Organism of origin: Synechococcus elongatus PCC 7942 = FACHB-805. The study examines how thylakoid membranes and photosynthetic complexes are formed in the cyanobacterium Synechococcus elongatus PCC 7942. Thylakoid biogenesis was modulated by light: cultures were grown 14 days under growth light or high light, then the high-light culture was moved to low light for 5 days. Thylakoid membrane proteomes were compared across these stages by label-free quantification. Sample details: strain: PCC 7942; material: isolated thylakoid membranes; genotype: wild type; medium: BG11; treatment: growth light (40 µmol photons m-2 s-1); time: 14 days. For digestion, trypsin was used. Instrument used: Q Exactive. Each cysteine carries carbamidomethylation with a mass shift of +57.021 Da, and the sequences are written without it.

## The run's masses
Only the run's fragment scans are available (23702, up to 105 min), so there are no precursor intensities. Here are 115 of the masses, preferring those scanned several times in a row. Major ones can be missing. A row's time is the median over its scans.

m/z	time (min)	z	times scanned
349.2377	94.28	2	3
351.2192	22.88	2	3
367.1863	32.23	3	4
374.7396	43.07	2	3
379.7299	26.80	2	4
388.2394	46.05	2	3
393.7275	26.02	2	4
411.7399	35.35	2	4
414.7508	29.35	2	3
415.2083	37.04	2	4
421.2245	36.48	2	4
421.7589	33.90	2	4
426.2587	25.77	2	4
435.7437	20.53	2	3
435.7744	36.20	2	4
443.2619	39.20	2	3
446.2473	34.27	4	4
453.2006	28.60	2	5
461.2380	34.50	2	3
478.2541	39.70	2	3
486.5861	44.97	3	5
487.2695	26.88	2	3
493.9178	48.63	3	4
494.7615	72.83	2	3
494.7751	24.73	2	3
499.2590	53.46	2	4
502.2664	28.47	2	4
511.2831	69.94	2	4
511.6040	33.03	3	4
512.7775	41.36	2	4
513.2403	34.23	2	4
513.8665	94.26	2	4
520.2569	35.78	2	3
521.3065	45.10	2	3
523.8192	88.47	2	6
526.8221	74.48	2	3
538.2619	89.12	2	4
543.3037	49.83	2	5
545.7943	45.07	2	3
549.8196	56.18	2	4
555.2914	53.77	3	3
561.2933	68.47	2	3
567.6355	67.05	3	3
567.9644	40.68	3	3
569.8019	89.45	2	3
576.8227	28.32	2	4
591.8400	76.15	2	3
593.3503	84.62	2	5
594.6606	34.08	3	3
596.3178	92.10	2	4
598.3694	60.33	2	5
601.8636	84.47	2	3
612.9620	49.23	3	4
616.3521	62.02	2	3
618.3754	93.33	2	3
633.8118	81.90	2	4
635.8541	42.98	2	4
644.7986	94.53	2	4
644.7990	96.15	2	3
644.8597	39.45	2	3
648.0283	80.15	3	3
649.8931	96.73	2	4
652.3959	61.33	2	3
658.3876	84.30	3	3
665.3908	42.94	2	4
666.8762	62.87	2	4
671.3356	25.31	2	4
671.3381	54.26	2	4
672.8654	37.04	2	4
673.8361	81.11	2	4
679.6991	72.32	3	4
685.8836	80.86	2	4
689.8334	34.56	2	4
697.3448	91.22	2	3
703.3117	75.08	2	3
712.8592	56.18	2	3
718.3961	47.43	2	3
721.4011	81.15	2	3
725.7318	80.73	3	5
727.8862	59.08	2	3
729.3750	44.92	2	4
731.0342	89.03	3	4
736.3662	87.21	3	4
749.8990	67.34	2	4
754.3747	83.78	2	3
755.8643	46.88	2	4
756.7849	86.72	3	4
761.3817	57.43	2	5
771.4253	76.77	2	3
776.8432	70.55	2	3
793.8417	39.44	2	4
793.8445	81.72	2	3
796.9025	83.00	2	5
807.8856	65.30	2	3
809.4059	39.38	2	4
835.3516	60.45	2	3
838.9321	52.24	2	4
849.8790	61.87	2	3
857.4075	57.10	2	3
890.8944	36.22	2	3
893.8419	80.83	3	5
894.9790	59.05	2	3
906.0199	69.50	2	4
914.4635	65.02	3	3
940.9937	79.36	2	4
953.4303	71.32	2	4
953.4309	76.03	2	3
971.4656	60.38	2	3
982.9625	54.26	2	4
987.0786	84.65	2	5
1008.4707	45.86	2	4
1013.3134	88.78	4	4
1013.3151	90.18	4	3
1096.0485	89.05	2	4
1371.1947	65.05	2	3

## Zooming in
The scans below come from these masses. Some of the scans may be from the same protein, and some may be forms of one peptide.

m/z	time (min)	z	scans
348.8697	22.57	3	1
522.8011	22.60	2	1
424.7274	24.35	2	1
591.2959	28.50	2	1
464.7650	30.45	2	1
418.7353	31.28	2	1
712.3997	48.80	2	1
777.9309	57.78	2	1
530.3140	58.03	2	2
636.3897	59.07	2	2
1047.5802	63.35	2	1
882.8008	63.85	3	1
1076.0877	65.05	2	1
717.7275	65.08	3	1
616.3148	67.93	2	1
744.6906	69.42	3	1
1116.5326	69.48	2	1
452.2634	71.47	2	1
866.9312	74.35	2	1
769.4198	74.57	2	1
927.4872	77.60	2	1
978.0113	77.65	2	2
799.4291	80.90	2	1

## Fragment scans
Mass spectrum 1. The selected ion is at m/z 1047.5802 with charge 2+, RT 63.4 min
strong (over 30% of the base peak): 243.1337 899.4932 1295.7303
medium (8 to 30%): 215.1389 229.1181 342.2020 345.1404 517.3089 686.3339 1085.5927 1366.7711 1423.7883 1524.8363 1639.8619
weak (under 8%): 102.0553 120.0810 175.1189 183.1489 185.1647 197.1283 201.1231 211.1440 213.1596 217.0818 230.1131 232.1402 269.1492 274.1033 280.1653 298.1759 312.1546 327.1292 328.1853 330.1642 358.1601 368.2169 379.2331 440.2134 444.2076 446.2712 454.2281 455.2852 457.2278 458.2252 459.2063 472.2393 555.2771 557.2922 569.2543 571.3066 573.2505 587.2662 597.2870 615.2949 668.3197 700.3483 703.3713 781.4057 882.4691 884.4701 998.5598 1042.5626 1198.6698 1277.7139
Peak assignments:
  175.12 y1 +R
  232.14 y2 +G
  446.27 y4 +TL
  517.31 y5 +A
  703.37 y7 +GE
  899.49 y9 +PV
  998.56 y10 +V
  1085.59 y11 +S
  1198.67 y12 +I
  1295.73 y13 +P
  1366.77 y14 +A
  1423.79 y15 +G
  1524.84 y16 +T
  1639.86 y17 +D
  243.13 b2 +LE
  342.20 b3 +V
  455.29 b4 +I
  882.47 y9-NH3
  1277.71 y13-H2O
  781.41 b8-H2O
  215.14 a2
  183.15 int(PI-CO)
  185.16 int(VI-CO)
  197.13 int(VP)
  201.12 int(IS)
  211.14 int(PI)
  213.16 int(VI)
  217.08 int(DT)
  229.12 int(EV)
  230.11 int(TGA)
  274.10 int(DTG)
  280.17 int(PIS-H2O)
  298.18 int(PIS)
  312.15 int(IDT-H2O)
  328.19 int(VID)
  330.16 int(IDT)
  345.14 int(DTGA)
  454.23 int(PVGEA)
  457.23 int(EVID)
  555.28 int(PVGEAT)
  102.06 imm. E
Putative peptide: LEVIDTGAPISVPVGEATLGR
Assignment confidence: very strong
Runners-up: -
Protein: ATP synthase subunit beta (atpD, Q31KS4)

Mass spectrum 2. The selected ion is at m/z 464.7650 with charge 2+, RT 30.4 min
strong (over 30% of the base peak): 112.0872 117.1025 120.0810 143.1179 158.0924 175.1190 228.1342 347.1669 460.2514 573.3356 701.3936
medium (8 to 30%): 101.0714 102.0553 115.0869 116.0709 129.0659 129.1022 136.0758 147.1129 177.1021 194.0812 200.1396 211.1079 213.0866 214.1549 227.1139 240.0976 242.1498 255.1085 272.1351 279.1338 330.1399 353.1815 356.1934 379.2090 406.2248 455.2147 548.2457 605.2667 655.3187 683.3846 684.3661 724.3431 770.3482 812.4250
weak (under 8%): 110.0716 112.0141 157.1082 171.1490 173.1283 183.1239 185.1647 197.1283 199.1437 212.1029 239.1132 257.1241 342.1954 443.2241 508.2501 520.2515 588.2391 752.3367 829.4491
Peak assignments:
  175.12 y1 +R
  347.17 y3 +GD
  460.25 y4 +L
  573.34 y5 +L
  701.39 y6 +Q
  829.45 y7 +Q
  228.13 b2 +VQ
  356.19 b3 +Q
  157.11 y1-H2O
  158.09 y1-NH3
  272.14 y2-H2O
  330.14 y3-NH3
  443.22 y4-NH3
  683.38 y6-H2O
  684.37 y6-NH3
  342.20 y6-H2O++
  812.43 y7-NH3
  406.22 y7-H2O++
  211.11 b2-NH3
  200.14 a2
  214.15 int(QL-CO)
  242.15 int(QL)
  257.12 int(QQ)
  101.07 imm. Q
  112.09 imm. R-NH3
Putative peptide: VQQLLGDR
Assignment confidence: very strong
Runners-up: -
Protein: ATP synthase subunit beta (atpD, Q31KS4)

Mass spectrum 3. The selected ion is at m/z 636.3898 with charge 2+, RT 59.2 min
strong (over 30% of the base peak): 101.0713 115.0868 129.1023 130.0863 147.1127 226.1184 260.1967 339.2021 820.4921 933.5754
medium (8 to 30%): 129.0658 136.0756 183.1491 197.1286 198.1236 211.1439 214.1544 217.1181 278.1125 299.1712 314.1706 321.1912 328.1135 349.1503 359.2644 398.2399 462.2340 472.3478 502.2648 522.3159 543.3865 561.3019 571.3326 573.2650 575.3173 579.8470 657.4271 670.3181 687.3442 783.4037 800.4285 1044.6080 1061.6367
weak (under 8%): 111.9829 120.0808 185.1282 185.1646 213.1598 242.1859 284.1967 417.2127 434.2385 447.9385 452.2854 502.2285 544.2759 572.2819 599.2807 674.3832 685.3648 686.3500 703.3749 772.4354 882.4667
Peak assignments:
  147.11 y1 +K
  260.20 y2 +I
  359.26 y3 +V
  472.35 y4 +L
  543.39 y5 +A
  657.43 y6 +N
  820.49 y7 +Y
  933.58 y8 +I
  1061.64 y9 +Q
  579.85 y10++ +P
  211.14 b2 +LP
  339.20 b3 +Q
  452.29 b4 +I
  800.43 b7 +YNA
  129.10 y1-H2O
  130.09 y1-NH3
  242.19 y2-H2O
  1044.61 y9-NH3
  571.33 y10-NH3++
  321.19 b3-H2O
  783.40 b7-NH3
  183.15 a2
  772.44 a7
  185.13 int(AL)
  185.16 int(LV-CO)
  198.12 int(PQ-CO)
  213.16 int(LV)
  226.12 int(PQ)
  278.11 int(YN)
  284.20 int(ALV)
  299.17 int(NAL)
  349.15 int(YNA)
  398.24 int(NALV)
  462.23 int(IYNA)
  502.26 int(PQIY)
  687.34 int(PQIYNA)
  101.07 imm. Q
  136.08 imm. Y
Putative peptide: LPQIYNALVIK
Assignment confidence: very strong
Runners-up: -
Protein: ATP synthase subunit beta (atpD, Q31KS4)

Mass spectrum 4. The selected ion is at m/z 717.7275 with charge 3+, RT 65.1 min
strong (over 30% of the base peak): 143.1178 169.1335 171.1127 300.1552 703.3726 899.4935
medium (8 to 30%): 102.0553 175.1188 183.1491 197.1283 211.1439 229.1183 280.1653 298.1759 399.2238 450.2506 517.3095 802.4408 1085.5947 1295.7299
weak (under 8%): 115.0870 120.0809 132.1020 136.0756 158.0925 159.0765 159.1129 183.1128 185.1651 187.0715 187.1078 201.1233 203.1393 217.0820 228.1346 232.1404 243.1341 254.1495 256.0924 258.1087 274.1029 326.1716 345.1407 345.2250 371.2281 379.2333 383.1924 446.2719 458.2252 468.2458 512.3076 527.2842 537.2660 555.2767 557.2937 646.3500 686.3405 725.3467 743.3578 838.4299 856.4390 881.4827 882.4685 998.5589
Relative to scan 1, the neutral mass is about 57.01 Da heavier. The peaks in common include scan 1's y2, y4, y5, y7, y9, y10, y11 and y13. Moved by the same mass: that scan's b2 to 300.16 (b3 here), b3 to 399.22 (b4 here), b4 to 512.31 (b5 here).
Peak assignments:
  175.12 y1 +R
  232.14 y2 +G
  345.23 y3 +L
  446.27 y4 +T
  517.31 y5 +A
  646.35 y6 +E
  703.37 y7 +G
  802.44 y8 +V
  899.49 y9 +P
  450.25 y9++
  998.56 y10 +V
  1085.59 y11 +S
  1295.73 y13 +PI
  171.11 b2 +GL
  300.16 b3 +E
  399.22 b4 +V
  512.31 b5 +I
  856.44 b9
  158.09 y1-NH3
  686.34 y7-NH3
  881.48 y9-H2O
  882.47 y9-NH3
  838.43 b9-H2O
  143.12 a2
  371.23 a4
  159.08 int(TG)
  159.11 int(SV-CO)
  169.13 int(VP-CO)
  183.11 int(IS-H2O)
  183.15 int(PI-CO)
  187.07 int(GE)
  187.11 int(SV)
  197.13 int(VP)
  201.12 int(IS)
  211.14 int(PI)
  217.08 int(DT)
  229.12 int(EV)
  243.13 int(LE)
  254.15 int(PVG)
  256.09 int(DTG-H2O)
  258.11 int(GEA)
  274.10 int(DTG)
  280.17 int(PIS-H2O)
  298.18 int(PIS)
  345.14 int(DTGA)
  383.19 int(PVGE)
  555.28 int(PVGEAT)
  102.06 imm. E
Putative peptide: GLEVIDTGAPISVPVGEATLGR
Assignment confidence: very strong
Runners-up: -
Protein: ATP synthase subunit beta (atpD, Q31KS4)

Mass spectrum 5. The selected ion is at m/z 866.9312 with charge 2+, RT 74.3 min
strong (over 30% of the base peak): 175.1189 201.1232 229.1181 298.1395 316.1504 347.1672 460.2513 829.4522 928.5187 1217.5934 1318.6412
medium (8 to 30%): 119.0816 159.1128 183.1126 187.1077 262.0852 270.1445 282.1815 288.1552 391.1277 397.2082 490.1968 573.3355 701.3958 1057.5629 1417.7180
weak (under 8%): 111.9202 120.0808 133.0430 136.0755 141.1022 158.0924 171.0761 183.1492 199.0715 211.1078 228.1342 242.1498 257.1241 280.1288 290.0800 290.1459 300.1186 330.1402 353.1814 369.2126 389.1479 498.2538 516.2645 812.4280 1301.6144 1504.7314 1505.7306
Against scan 2, this peptide measures about 804.33 Da heavier. The peaks in common include scan 2's y1, y3, y4, y5, y6 and y7.
Peak assignments:
  175.12 y1 +R
  290.15 y2 +D
  347.17 y3 +G
  460.25 y4 +L
  573.34 y5 +L
  701.40 y6 +Q
  829.45 y7 +Q
  928.52 y8 +V
  1057.56 y9 +E
  1217.59 y10 +C
  1318.64 y11 +T
  1417.72 y12 +V
  1504.73 y13 +S
  229.12 b2 +DL
  316.15 b3 +S
  516.26 b5 +VT
  158.09 y1-NH3
  330.14 y3-NH3
  812.43 y7-NH3
  1301.61 y11-NH3
  211.11 b2-H2O
  298.14 b3-H2O
  397.21 b4-H2O
  498.25 b5-H2O
  201.12 a2
  288.16 a3
  159.11 int(SV-CO)
  187.11 int(SV)
  228.13 int(VQ)
  242.15 int(QL)
  257.12 int(QQ)
  262.09 int(TC)
  290.08 int(CE)
  389.15 int(CEV)
  391.13 int(TCE)
  490.20 int(VTCE)
  133.04 imm. C(cam)
  1505.73 y13 M+1
Putative peptide: DLSVTCEVQQLLGDR
Assignment confidence: very strong
Runners-up: -
Protein: ATP synthase subunit beta (atpD, Q31KS4)

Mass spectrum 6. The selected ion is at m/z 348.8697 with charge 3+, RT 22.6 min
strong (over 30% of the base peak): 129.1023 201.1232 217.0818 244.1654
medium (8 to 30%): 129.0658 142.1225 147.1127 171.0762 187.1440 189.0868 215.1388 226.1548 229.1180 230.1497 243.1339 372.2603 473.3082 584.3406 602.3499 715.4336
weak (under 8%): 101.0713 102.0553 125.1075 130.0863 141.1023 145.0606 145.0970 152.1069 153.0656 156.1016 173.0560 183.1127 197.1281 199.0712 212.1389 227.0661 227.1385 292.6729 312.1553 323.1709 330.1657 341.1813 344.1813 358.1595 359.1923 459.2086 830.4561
Peak assignments:
  147.11 y1 +K
  244.17 y2 +P
  372.26 y3 +K
  473.31 y4 +T
  602.35 y5 +E
  715.43 y6 +L
  830.46 y7 +D
  215.14 b2 +LT
  330.17 b3 +D
  129.10 y1-H2O
  130.09 y1-NH3
  226.15 y2-H2O
  227.14 y2-NH3
  584.34 y5-H2O
  292.67 y5-H2O++
  197.13 b2-H2O
  312.16 b3-H2O
  187.14 a2
  341.18 int(ETK-H2O)
  344.18 int(LET)
  358.16 int(DLE)
  359.19 int(ETK)
  459.21 int(TDLE)
  102.06 imm. E
Putative peptide: LTDLETKPK
Assignment confidence: very strong
Runners-up: -
Protein: ATP synthase subunit beta (atpD, Q31KS4)

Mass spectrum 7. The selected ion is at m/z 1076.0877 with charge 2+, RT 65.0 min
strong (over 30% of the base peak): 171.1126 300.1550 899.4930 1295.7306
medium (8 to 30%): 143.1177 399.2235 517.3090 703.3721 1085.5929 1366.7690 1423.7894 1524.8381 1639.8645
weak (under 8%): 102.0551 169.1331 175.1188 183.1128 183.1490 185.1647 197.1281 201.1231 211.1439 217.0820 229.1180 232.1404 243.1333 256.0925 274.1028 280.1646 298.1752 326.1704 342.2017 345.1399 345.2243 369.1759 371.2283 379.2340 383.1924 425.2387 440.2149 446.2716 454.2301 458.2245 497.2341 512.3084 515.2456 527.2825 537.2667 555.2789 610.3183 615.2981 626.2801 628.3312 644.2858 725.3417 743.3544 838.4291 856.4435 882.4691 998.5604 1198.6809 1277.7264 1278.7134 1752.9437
Same neutral mass as scan 4, in a different charge state and at about the same time. The peaks in common include scan 4's y3, y4, y5, y7, y9, y10, y11 and y13.
Peak assignments:
  175.12 y1 +R
  232.14 y2 +G
  345.22 y3 +L
  446.27 y4 +T
  517.31 y5 +A
  703.37 y7 +GE
  899.49 y9 +PV
  998.56 y10 +V
  1085.59 y11 +S
  1198.68 y12 +I
  1295.73 y13 +P
  1366.77 y14 +A
  1423.79 y15 +G
  1524.84 y16 +T
  1639.86 y17 +D
  1752.94 y18 +I
  171.11 b2 +GL
  300.16 b3 +E
  399.22 b4 +V
  512.31 b5 +I
  856.44 b9
  882.47 y9-NH3
  1277.73 y13-H2O
  1278.71 y13-NH3
  838.43 b9-H2O
  143.12 a2
  371.23 a4
  169.13 int(VP-CO)
  183.11 int(IS-H2O)
  183.15 int(PI-CO)
  197.13 int(VP)
  201.12 int(IS)
  211.14 int(PI)
  217.08 int(DT)
  229.12 int(EV)
  243.13 int(LE)
  256.09 int(DTG-H2O)
  274.10 int(DTG)
  280.16 int(PIS-H2O)
  298.18 int(PIS)
  342.20 int(LEV)
  345.14 int(DTGA)
  383.19 int(PVGE)
  454.23 int(PVGEA)
  555.28 int(PVGEAT)
  102.06 imm. E
Putative peptide: GLEVIDTGAPISVPVGEATLGR
Assignment confidence: very strong
Runners-up: -
Protein: ATP synthase subunit beta (atpD, Q31KS4)

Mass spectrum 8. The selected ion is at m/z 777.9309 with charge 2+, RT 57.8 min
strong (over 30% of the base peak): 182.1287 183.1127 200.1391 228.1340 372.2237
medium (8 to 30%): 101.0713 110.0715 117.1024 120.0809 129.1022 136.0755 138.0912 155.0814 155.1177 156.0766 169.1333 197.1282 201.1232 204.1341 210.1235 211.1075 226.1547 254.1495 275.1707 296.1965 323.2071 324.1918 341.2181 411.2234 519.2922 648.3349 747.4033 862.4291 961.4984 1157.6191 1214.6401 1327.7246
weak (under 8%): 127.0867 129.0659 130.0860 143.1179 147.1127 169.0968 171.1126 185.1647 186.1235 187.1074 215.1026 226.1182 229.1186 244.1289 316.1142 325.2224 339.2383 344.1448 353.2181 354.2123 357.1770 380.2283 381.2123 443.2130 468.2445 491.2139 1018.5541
Peak assignments:
  147.11 y1 +K
  204.13 y2 +G
  275.17 y3 +A
  372.22 y4 +P
  519.29 y5 +F
  648.33 y6 +E
  747.40 y7 +V
  862.43 y8 +D
  961.50 y9 +V
  1157.62 y11 +PV
  1214.64 y12 +G
  1327.72 y13 +I
  228.13 b2 +QV
  341.22 b3 +I
  129.10 y1-H2O
  130.09 y1-NH3
  186.12 y2-H2O
  187.11 y2-NH3
  354.21 y4-H2O
  210.12 b2-H2O
  211.11 b2-NH3
  323.21 b3-H2O
  324.19 b3-NH3
  380.23 b4-H2O
  381.21 b4-NH3
  1018.55 b10-H2O
  101.07 a1
  200.14 a2
  127.09 int(GP-CO)
  129.07 int(AG)
  143.12 int(IG-CO)
  155.08 int(GP)
  169.10 int(PA)
  169.13 int(PV-CO)
  171.11 int(IG)
  197.13 int(PV)
  201.12 int(VE-CO)
  215.10 int(VD)
  226.12 int(PAG)
  229.12 int(VE)
  254.15 int(GPV)
  296.20 int(PVV)
  344.14 int(DVE)
  353.22 int(GPVV)
  411.22 int(PVVD)
  443.21 int(VDVE)
  491.21 int(DVEF)
  120.08 imm. F
Putative peptide: QVIGPVVDVEFPAGK
Assignment confidence: very strong
Runners-up: -
Protein: ATP synthase subunit beta (atpD, Q31KS4)

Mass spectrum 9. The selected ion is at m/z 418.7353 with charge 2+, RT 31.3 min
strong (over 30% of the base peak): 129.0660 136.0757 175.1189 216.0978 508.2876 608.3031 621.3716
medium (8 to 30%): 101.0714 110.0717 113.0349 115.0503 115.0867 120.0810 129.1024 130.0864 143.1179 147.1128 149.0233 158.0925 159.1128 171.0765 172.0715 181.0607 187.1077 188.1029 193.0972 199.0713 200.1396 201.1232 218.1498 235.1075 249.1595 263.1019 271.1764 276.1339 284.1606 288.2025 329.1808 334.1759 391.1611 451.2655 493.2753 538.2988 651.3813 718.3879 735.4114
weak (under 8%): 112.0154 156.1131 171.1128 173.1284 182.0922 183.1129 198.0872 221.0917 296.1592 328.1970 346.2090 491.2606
Peak assignments:
  175.12 y1 +R
  288.20 y2 +I
  451.27 y3 +Y
  508.29 y4 +G
  621.37 y5 +I
  735.41 y6 +N
  216.10 b2 +TN
  329.18 b3 +I
  158.09 y1-NH3
  271.18 y2-NH3
  491.26 y4-NH3
  718.39 y6-NH3
  198.09 b2-H2O
  199.07 b2-NH3
  188.10 a2
  143.12 int(IG-CO)
  171.11 int(IG)
  193.10 int(GY-CO)
  221.09 int(GY)
  334.18 int(IGY)
  136.08 imm. Y
Putative peptide: TNIGYIR
Assignment confidence: very strong
Runners-up: -
Protein: ATP synthase subunit beta (atpD, Q31KS4)

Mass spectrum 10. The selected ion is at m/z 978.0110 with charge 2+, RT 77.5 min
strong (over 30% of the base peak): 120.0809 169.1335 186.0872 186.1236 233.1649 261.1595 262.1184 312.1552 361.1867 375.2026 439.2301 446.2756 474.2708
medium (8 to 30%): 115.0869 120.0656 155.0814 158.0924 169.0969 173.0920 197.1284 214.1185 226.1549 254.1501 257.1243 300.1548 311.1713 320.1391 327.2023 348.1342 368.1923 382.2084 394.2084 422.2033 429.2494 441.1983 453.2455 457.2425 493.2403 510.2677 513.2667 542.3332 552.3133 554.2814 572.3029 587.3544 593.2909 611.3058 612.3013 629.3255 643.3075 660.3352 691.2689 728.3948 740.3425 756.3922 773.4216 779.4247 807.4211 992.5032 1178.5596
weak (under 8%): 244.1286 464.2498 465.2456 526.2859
Peak assignments:
  120.07 y1 +T
  572.30 y6
  629.33 y7 +G
  261.16 b2 +IF
  375.20 b3 +N
  474.27 b4 +V
  587.35 b5 +L
  773.42 b7 +GE
  173.09 y2-H2O
  244.13 y3-H2O
  612.30 y7-NH3
  457.24 b4-NH3
  756.39 b7-NH3
  233.16 a2
  446.28 a4
  254.15 int(GPV)
  257.12 int(NAA)
  300.15 int(LGE)
  311.17 int(PVN)
  312.16 int(PVD)
  327.20 int(NVL)
  361.19 int(FNV)
  368.19 int(GPVN)
  382.21 int(PVNA)
  441.20 int(EPVD)
  453.25 int(PVNAA)
  554.28 int(PVDEL)
  611.31 int(PVDELG)
  120.08 imm. F
Putative peptide: IFNVLGEPVDELGPVNAAT
Assignment confidence: strong
Runners-up: -
Protein: ATP synthase subunit beta (atpD, Q31KS4)

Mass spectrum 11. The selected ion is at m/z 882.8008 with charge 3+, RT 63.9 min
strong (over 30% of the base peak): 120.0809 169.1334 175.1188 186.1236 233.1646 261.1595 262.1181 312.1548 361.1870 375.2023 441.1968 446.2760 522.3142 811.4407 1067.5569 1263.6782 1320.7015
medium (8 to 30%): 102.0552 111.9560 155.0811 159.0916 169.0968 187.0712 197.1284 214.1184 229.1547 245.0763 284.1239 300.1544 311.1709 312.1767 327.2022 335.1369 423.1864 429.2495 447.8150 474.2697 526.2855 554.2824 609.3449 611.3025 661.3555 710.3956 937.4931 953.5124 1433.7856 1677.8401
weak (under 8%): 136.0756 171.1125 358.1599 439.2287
Compared with scan 10, this peptide measures about 691.37 Da heavier. The peaks in common include scan 10's b2, b3 and b4. Moved by the same mass: that scan's y1 to 811.44 (y7 here), y6 to 1263.68 (y12 here), y7 to 1320.70 (y13 here).
Peak assignments:
  175.12 y1 +R
  312.18 y2 +H
  522.31 y4 +PI
  609.34 y5 +S
  710.40 y6 +T
  811.44 y7 +T
  953.51 y9 +AA
  1067.56 y10 +N
  1263.68 y12 +PV
  1320.70 y13 +G
  1433.79 y14 +L
  1677.84 y16 +DE
  937.49 y18++ +PV
  261.16 b2 +IF
  375.20 b3 +N
  474.27 b4 +V
  233.16 a2
  446.28 a4
  155.08 int(GP)
  169.13 int(PV-CO)
  171.11 int(LG)
  186.12 int(NV-CO)
  187.07 int(GE)
  197.13 int(PV)
  214.12 int(NV)
  245.08 int(DE)
  262.12 int(FN)
  284.12 int(GEP)
  300.15 int(LGE)
  311.17 int(PVN)
  312.15 int(PVD)
  327.20 int(NVL)
  358.16 int(DEL)
  361.19 int(FNV)
  441.20 int(EPVD)
  554.28 int(PVDEL)
  611.30 int(PVDELG)
  102.06 imm. E
  120.08 imm. F
Putative peptide: IFNVLGEPVDELGPVNAATTSPIHR
Assignment confidence: very strong
Runners-up: -
Protein: ATP synthase subunit beta (atpD, Q31KS4)

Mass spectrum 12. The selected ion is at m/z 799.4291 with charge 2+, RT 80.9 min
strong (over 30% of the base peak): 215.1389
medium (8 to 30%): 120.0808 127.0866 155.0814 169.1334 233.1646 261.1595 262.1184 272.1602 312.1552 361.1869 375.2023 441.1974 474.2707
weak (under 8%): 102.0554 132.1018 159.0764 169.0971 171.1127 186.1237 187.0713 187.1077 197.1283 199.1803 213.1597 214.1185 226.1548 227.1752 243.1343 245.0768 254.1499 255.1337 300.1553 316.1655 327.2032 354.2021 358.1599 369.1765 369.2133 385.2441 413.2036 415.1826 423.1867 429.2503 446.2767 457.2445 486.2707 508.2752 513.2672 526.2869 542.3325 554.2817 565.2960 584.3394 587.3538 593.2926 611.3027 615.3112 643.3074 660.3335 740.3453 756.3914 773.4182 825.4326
Compared with scan 10, the neutral mass is about 357.16 Da lighter. The peaks in common include scan 10's b2, b3, b4, b5 and b7. Shifted by that mass: scan 10's y6 to 215.14 (y2 here), y7 to 272.16 (y3 here).
Peak assignments:
  215.14 y2 +PV
  272.16 y3 +G
  385.24 y4 +L
  825.43 y8
  261.16 b2 +IF
  375.20 b3 +N
  474.27 b4 +V
  587.35 b5 +L
  773.42 b7 +GE
  197.13 y2-H2O
  254.15 y3-H2O
  611.30 y6-H2O
  457.24 b4-NH3
  756.39 b7-NH3
  233.16 a2
  446.28 a4
  127.09 int(GP-CO)
  155.08 int(GP)
  159.08 int(GE-CO)
  171.11 int(LG)
  186.12 int(NV-CO)
  187.07 int(GE)
  213.16 int(VL)
  214.12 int(NV)
  243.13 int(EL)
  245.08 int(DE)
  262.12 int(FN)
  300.16 int(LGE)
  312.16 int(PVD)
  327.20 int(NVL)
  358.16 int(DEL)
  361.19 int(FNV)
  415.18 int(DELG)
  441.20 int(EPVD)
  554.28 int(PVDEL)
  102.06 imm. E
  120.08 imm. F
Putative peptide: IFNVLGEPVDELGPV
Assignment confidence: very strong
Runners-up: -
Protein: ATP synthase subunit beta (atpD, Q31KS4)

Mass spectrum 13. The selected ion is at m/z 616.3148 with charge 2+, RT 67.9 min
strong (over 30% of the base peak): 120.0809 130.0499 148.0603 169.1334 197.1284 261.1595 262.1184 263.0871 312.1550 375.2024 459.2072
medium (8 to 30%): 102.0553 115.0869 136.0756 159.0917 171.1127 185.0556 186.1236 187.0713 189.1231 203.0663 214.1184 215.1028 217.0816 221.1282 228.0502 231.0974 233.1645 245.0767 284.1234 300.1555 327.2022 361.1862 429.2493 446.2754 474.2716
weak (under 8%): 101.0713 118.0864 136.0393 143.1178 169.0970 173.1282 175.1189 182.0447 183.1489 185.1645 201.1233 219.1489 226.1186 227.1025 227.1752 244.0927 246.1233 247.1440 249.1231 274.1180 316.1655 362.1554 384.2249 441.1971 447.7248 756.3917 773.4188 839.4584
Relative to scan 12, this peptide measures about 366.23 Da lighter. Recurring here: that scan's b2, b3, b4 and b7. Moved by the same mass: that scan's y8 to 459.21 (y4 here).
Peak assignments:
  148.06 y1 +E
  263.09 y2 +D
  362.16 y3 +V
  459.21 y4 +P
  261.16 b2 +IF
  375.20 b3 +N
  474.27 b4 +V
  773.42 b7 +LGE
  130.05 y1-H2O
  245.08 y2-H2O
  441.20 y4-H2O
  756.39 b7-NH3
  233.16 a2
  446.28 a4
  284.12 int(GEP)
  300.16 int(LGE)
  312.16 int(PVD)
  327.20 int(NVL)
  361.19 int(FNV)
  384.22 int(NVLG)
  102.06 imm. E
  120.08 imm. F
Putative peptide: IFNVLGEPVDE
Assignment confidence: very strong
Runners-up: -
Protein: ATP synthase subunit beta (atpD, Q31KS4)

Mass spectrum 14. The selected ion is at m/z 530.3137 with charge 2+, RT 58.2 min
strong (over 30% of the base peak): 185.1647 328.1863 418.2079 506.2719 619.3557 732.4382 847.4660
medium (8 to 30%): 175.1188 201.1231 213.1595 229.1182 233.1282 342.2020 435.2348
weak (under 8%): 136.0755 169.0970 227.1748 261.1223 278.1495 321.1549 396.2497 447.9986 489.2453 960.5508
Peak assignments:
  175.12 y1 +R
  435.23 y3 +PY
  506.27 y4 +A
  619.36 y5 +L
  732.44 y6 +L
  847.47 y7 +D
  960.55 y8 +I
  213.16 b2 +VI
  328.19 b3 +D
  321.15 y2-NH3
  418.21 y3-NH3
  489.25 y4-NH3
  185.16 a2
  169.10 int(AP)
  201.12 int(ID-CO)
  227.17 int(LL)
  229.12 int(ID)
  233.13 int(PY-CO)
  261.12 int(PY)
  342.20 int(IDL)
  136.08 imm. Y
Putative peptide: VIDLLAPYR
Assignment confidence: very strong
Runners-up: -
Protein: ATP synthase subunit beta (atpD, Q31KS4)

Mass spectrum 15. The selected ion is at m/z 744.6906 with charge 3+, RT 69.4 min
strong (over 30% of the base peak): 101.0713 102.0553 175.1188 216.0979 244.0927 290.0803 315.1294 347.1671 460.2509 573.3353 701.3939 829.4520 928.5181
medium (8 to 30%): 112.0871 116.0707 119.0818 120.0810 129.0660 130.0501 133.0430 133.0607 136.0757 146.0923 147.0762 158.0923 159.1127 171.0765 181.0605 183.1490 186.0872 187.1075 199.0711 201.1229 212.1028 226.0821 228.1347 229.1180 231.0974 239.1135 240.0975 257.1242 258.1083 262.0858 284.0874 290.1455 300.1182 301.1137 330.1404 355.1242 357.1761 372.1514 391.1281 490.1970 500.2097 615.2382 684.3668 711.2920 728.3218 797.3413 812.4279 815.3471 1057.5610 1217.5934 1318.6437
Relative to scan 5, the neutral mass is about 499.20 Da heavier. Recurring here: that scan's y4, y5, y6, y7, y8, y9, y10 and y11. Moved by the same mass: scan 5's b2 to 728.32 (b7 here), b3 to 815.35 (b8 here).
Peak assignments:
  175.12 y1 +R
  290.15 y2 +D
  347.17 y3 +G
  460.25 y4 +L
  573.34 y5 +L
  701.39 y6 +Q
  829.45 y7 +Q
  928.52 y8 +V
  1057.56 y9 +E
  1217.59 y10 +C
  1318.64 y11 +T
  244.09 b2 +NE
  315.13 b3 +A
  372.15 b4 +G
  500.21 b5 +Q
  615.24 b6 +D
  728.32 b7 +L
  815.35 b8 +S
  158.09 y1-NH3
  330.14 y3-NH3
  684.37 y6-NH3
  812.43 y7-NH3
  226.08 b2-H2O
  355.12 b4-NH3
  711.29 b7-NH3
  797.34 b8-H2O
  216.10 a2
  129.07 int(AG)
  159.11 int(SV-CO)
  186.09 int(GQ)
  187.11 int(SV)
  201.12 int(LS)
  228.13 int(VQ)
  229.12 int(DL)
  240.10 int(EAG-H2O)
  257.12 int(QQ)
  258.11 int(EAG)
  262.09 int(TC)
  290.08 int(CE)
  301.11 int(GQD)
  357.18 int(QDL)
  391.13 int(TCE)
  490.20 int(VTCE)
  101.07 imm. Q
  102.06 imm. E
  112.09 imm. R-NH3
  133.04 imm. C(cam)
Putative peptide: NEAGQDLSVTCEVQQLLGDR
Assignment confidence: very strong
Runners-up: -
Protein: ATP synthase subunit beta (atpD, Q31KS4)

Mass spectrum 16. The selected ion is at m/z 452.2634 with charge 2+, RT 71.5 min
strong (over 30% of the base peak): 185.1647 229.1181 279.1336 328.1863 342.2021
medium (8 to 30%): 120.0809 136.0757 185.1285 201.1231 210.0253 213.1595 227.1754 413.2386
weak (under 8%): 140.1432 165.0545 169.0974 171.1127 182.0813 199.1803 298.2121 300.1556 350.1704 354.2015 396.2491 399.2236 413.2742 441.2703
Relative to scan 14, this peptide measures about 156.10 Da lighter. The peaks in common include scan 14's b2 and b3. Shifted by that mass: scan 14's y3 to 279.13 (y2 here), y4 to 350.17 (y3 here).
Peak assignments:
  182.08 y1 +Y
  279.13 y2 +P
  350.17 y3 +A
  213.16 b2 +VI
  328.19 b3 +D
  441.27 b4 +L
  185.16 a2
  413.27 a4
  169.10 int(AP)
  185.13 int(LA)
  199.18 int(LL-CO)
  201.12 int(ID-CO)
  227.18 int(LL)
  229.12 int(ID)
  298.21 int(LLA)
  342.20 int(IDL)
  413.24 int(DLLA)
  136.08 imm. Y
Putative peptide: VIDLLAPY
Assignment confidence: very strong
Runners-up: -
Protein: ATP synthase subunit beta (atpD, Q31KS4)

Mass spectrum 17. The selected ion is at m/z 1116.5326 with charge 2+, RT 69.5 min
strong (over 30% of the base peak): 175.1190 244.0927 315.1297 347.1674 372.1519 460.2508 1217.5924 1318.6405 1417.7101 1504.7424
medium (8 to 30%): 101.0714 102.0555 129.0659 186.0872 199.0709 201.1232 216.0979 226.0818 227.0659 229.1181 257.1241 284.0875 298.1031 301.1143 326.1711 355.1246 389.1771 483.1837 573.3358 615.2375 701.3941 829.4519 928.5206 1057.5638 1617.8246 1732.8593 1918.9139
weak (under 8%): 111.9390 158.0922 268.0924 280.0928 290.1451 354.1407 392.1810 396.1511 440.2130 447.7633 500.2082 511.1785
Same neutral mass as scan 15, at another charge and at about the same time. Shared peaks include scan 15's y4, y5, y6, y7, y8, y9, y10 and y11.
Peak assignments:
  175.12 y1 +R
  290.15 y2 +D
  347.17 y3 +G
  460.25 y4 +L
  573.34 y5 +L
  701.39 y6 +Q
  829.45 y7 +Q
  928.52 y8 +V
  1057.56 y9 +E
  1217.59 y10 +C
  1318.64 y11 +T
  1417.71 y12 +V
  1504.74 y13 +S
  1617.82 y14 +L
  1732.86 y15 +D
  244.09 b2 +NE
  315.13 b3 +A
  372.15 b4 +G
  500.21 b5 +Q
  615.24 b6 +D
  158.09 y1-NH3
  226.08 b2-H2O
  227.07 b2-NH3
  298.10 b3-NH3
  354.14 b4-H2O
  355.12 b4-NH3
  483.18 b5-NH3
  216.10 a2
  129.07 int(AG)
  186.09 int(GQ)
  201.12 int(LS)
  229.12 int(DL)
  257.12 int(QQ)
  301.11 int(GQD)
  101.07 imm. Q
  102.06 imm. E
Putative peptide: NEAGQDLSVTCEVQQLLGDR
Assignment confidence: very strong
Runners-up: -
Protein: ATP synthase subunit beta (atpD, Q31KS4)

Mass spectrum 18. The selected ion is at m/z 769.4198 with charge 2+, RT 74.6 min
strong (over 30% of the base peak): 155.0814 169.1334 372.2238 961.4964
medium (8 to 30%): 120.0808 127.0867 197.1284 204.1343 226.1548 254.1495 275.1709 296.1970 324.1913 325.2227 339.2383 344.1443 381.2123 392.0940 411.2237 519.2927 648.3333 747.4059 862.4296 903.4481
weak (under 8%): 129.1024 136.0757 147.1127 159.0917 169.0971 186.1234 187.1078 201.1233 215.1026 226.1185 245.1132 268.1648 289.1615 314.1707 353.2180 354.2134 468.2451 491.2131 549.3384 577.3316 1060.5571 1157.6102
Against scan 8, this peptide measures about 17.02 Da lighter. Shared peaks include scan 8's y3, y4, y5, y6, y7, y8, y9 and y11. Shifted by that mass: that scan's b3 to 324.19.
Peak assignments:
  147.11 y1 +K
  204.13 y2 +G
  275.17 y3 +A
  372.22 y4 +P
  519.29 y5 +F
  648.33 y6 +E
  747.41 y7 +V
  862.43 y8 +D
  961.50 y9 +V
  1060.56 y10 +V
  1157.61 y11 +P
  324.19 b3 +(pyro)-QVI
  381.21 b4 +G
  577.33 b6 +PV
  129.10 y1-H2O
  186.12 y2-H2O
  187.11 y2-NH3
  354.21 y4-H2O
  296.20 a3
  353.22 a4
  549.34 a6
  127.09 int(GP-CO)
  155.08 int(GP)
  169.10 int(PA)
  169.13 int(PV-CO)
  197.13 int(PV)
  215.10 int(VD)
  226.12 int(PAG)
  254.15 int(GPV)
  268.16 int(IGP)
  314.17 int(VVD)
  344.14 int(DVE)
  411.22 int(PVVD)
  491.21 int(DVEF)
  120.08 imm. F
Putative peptide: (pyro)-QVIGPVVDVEFPAGK
Assignment confidence: very strong
Runners-up: -
Protein: ATP synthase subunit beta (atpD, Q31KS4)

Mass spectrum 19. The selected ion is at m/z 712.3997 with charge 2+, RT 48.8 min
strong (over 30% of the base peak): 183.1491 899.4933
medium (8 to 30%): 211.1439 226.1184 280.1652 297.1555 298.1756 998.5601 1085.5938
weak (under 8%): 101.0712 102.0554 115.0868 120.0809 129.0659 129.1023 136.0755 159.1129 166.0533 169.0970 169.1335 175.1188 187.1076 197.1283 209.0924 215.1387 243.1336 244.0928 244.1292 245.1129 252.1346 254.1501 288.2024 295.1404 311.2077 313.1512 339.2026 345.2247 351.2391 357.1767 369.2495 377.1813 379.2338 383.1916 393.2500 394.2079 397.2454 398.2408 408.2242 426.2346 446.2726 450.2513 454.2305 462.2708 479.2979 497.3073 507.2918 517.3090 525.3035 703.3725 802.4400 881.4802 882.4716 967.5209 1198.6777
Against scan 1, this peptide measures about 670.36 Da lighter. Recurring here: scan 1's y1, y4, y5, y7, y9, y10, y11 and y12.
Peak assignments:
  175.12 y1 +R
  345.22 y3 +LG
  446.27 y4 +T
  517.31 y5 +A
  703.37 y7 +GE
  802.44 y8 +V
  899.49 y9 +P
  450.25 y9++
  998.56 y10 +V
  1085.59 y11 +S
  1198.68 y12 +I
  129.07 b2 +GA
  226.12 b3 +P
  339.20 b4 +I
  426.23 b5 +S
  525.30 b6 +V
  881.48 y9-H2O
  882.47 y9-NH3
  408.22 b5-H2O
  507.29 b6-H2O
  101.07 a2
  311.21 a4
  398.24 a5
  497.31 a6
  159.11 int(SV-CO)
  169.10 int(AP)
  169.13 int(VP-CO)
  183.15 int(PI-CO)
  187.11 int(SV)
  197.13 int(VP)
  211.14 int(PI)
  215.14 int(TL)
  254.15 int(PVG)
  280.17 int(PIS-H2O)
  298.18 int(PIS)
  357.18 int(VGEA)
  383.19 int(PVGE)
  397.25 int(PISV)
  454.23 int(PVGEA)
  102.06 imm. E
Putative peptide: GAPISVPVGEATLGR
Assignment confidence: very strong
Runners-up: -
Protein: ATP synthase subunit beta (atpD, Q31KS4)

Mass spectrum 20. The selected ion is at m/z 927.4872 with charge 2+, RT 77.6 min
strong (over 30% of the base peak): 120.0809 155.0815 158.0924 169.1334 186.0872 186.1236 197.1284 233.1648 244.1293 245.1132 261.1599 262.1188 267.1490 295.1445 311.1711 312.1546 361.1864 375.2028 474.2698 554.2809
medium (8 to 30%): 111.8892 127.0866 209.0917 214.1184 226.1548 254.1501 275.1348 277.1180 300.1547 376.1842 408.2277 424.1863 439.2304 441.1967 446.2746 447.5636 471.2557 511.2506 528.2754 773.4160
Relative to scan 10, this peptide measures about 101.05 Da lighter. The peaks in common include scan 10's b2, b3, b4 and b7. Moved by the same mass: scan 10's y6 to 471.26 (y5 here), y7 to 528.28 (y6 here).
Peak assignments:
  275.13 y3 +NAA
  471.26 y5 +PV
  528.28 y6 +G
  261.16 b2 +IF
  375.20 b3 +N
  474.27 b4 +V
  773.42 b7 +LGE
  511.25 y6-NH3
  233.16 a2
  446.27 a4
  254.15 int(GPV)
  300.15 int(LGE)
  311.17 int(PVN)
  312.15 int(PVD)
  361.19 int(FNV)
  441.20 int(EPVD)
  554.28 int(PVDEL)
  120.08 imm. F
Putative peptide: IFNVLGEPVDELGPVNAA
Assignment confidence: strong
Runners-up: -
Protein: ATP synthase subunit beta (atpD, Q31KS4)

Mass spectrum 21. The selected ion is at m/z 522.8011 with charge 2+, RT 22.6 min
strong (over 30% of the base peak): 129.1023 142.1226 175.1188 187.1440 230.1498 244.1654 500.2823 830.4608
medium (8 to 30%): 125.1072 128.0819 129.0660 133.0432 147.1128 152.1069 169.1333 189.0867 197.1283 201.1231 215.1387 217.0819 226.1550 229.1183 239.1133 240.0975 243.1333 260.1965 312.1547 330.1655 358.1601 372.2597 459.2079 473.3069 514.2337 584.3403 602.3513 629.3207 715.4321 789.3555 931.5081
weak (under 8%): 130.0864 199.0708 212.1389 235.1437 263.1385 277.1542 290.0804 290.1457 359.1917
Same neutral mass as scan 6, at another charge and at about the same time. The peaks in common include scan 6's b3, y1, y2, y3, y4, y5, y6 and y7.
Peak assignments:
  147.11 y1 +K
  244.17 y2 +P
  372.26 y3 +K
  473.31 y4 +T
  602.35 y5 +E
  715.43 y6 +L
  830.46 y7 +D
  931.51 y8 +T
  215.14 b2 +LT
  330.17 b3 +D
  129.10 y1-H2O
  130.09 y1-NH3
  226.16 y2-H2O
  584.34 y5-H2O
  197.13 b2-H2O
  312.15 b3-H2O
  187.14 a2
  358.16 int(DLE)
  359.19 int(ETK)
  459.21 int(TDLE)
Putative peptide: LTDLETKPK
Assignment confidence: very strong
Runners-up: -
Protein: ATP synthase subunit beta (atpD, Q31KS4)

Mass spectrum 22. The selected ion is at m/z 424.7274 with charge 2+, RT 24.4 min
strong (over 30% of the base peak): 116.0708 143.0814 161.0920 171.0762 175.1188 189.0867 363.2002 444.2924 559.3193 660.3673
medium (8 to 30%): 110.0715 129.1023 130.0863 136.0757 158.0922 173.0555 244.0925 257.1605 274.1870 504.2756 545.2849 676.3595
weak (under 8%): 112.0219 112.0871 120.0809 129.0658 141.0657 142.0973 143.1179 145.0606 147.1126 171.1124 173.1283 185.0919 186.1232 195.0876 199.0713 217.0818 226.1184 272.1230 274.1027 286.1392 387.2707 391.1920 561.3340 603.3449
Peak assignments:
  175.12 y1 +R
  274.19 y2 +V
  387.27 y3 +L
  444.29 y4 +G
  559.32 y5 +D
  660.37 y6 +T
  189.09 b2 +ST
  158.09 y1-NH3
  257.16 y2-NH3
  171.08 b2-H2O
  272.12 b3-H2O
  161.09 a2
  143.12 int(GL-CO)
  145.06 int(DG-CO)
  171.11 int(GL)
  173.06 int(DG)
  199.07 int(TD-H2O)
  217.08 int(TD)
  274.10 int(TDG)
  286.14 int(DGL)
  112.09 imm. R-NH3
Putative peptide: STTDGLVR
Assignment confidence: very strong
Runners-up: -
Protein: ATP synthase subunit beta (atpD, Q31KS4)

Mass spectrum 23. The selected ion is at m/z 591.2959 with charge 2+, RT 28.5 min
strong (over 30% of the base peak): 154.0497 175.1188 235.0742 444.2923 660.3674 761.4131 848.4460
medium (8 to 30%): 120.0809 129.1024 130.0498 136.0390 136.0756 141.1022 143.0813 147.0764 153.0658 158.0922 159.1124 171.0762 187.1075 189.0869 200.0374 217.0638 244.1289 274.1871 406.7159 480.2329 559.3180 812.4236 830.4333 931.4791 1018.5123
Compared with scan 22, this peptide measures about 333.14 Da heavier. The peaks in common include scan 22's y1, y2, y4, y5 and y6.
Peak assignments:
  175.12 y1 +R
  274.19 y2 +V
  444.29 y4 +GL
  559.32 y5 +D
  660.37 y6 +T
  761.41 y7 +T
  848.45 y8 +S
  187.11 b2 +VS
  158.09 y1-NH3
  830.43 y8-H2O
  931.48 y9-CH4SO
  1018.51 y10-CH4SO
  159.11 a2
  171.08 int(ST-H2O)
  189.09 int(ST)
  217.06 int(SM(ox)-H2O)
  235.07 int(SM(ox))
Putative peptide: VSM(ox)STTDGLVR
Assignment confidence: very strong
Runners-up: -
Protein: ATP synthase subunit beta (atpD, Q31KS4)

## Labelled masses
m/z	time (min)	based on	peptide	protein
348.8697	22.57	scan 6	LTDLETKPK	atpD
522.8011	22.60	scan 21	LTDLETKPK	atpD
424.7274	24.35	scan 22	STTDGLVR	atpD
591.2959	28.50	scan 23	VSM(ox)STTDGLVR	atpD
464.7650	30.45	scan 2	VQQLLGDR	atpD
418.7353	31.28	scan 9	TNIGYIR	atpD
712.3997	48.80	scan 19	GAPISVPVGEATLGR	atpD
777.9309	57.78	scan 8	QVIGPVVDVEFPAGK	atpD
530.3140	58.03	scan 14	VIDLLAPYR	atpD
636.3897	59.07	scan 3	LPQIYNALVIK	atpD
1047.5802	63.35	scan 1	LEVIDTGAPISVPVGEATLGR	atpD
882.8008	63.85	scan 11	IFNVLGEPVDELGPVNAATTSPIHR	atpD
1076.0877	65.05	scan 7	GLEVIDTGAPISVPVGEATLGR	atpD
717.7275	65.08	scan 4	GLEVIDTGAPISVPVGEATLGR	atpD
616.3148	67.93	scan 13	IFNVLGEPVDE	atpD
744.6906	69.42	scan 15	NEAGQDLSVTCEVQQLLGDR	atpD
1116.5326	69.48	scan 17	NEAGQDLSVTCEVQQLLGDR	atpD
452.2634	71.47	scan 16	VIDLLAPY	atpD
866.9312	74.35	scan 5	DLSVTCEVQQLLGDR	atpD
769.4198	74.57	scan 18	(pyro)-QVIGPVVDVEFPAGK	atpD
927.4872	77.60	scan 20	IFNVLGEPVDELGPVNAA	atpD
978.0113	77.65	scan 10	IFNVLGEPVDELGPVNAAT	atpD
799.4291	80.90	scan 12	IFNVLGEPVDELGPV	atpD

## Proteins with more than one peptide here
- Scans 1, 2, 3, 4, 5, 6, 7, 8, 9, 10, 11, 12, 13, 14, 15, 16, 17, 18, 19, 20, 21, 22 and 23: 19 peptides of ATP synthase subunit beta (atpD, Q31KS4). These scans cover residues 8-40, 43-62, 67-124, 129-137 and 145-153 of its 484 residues.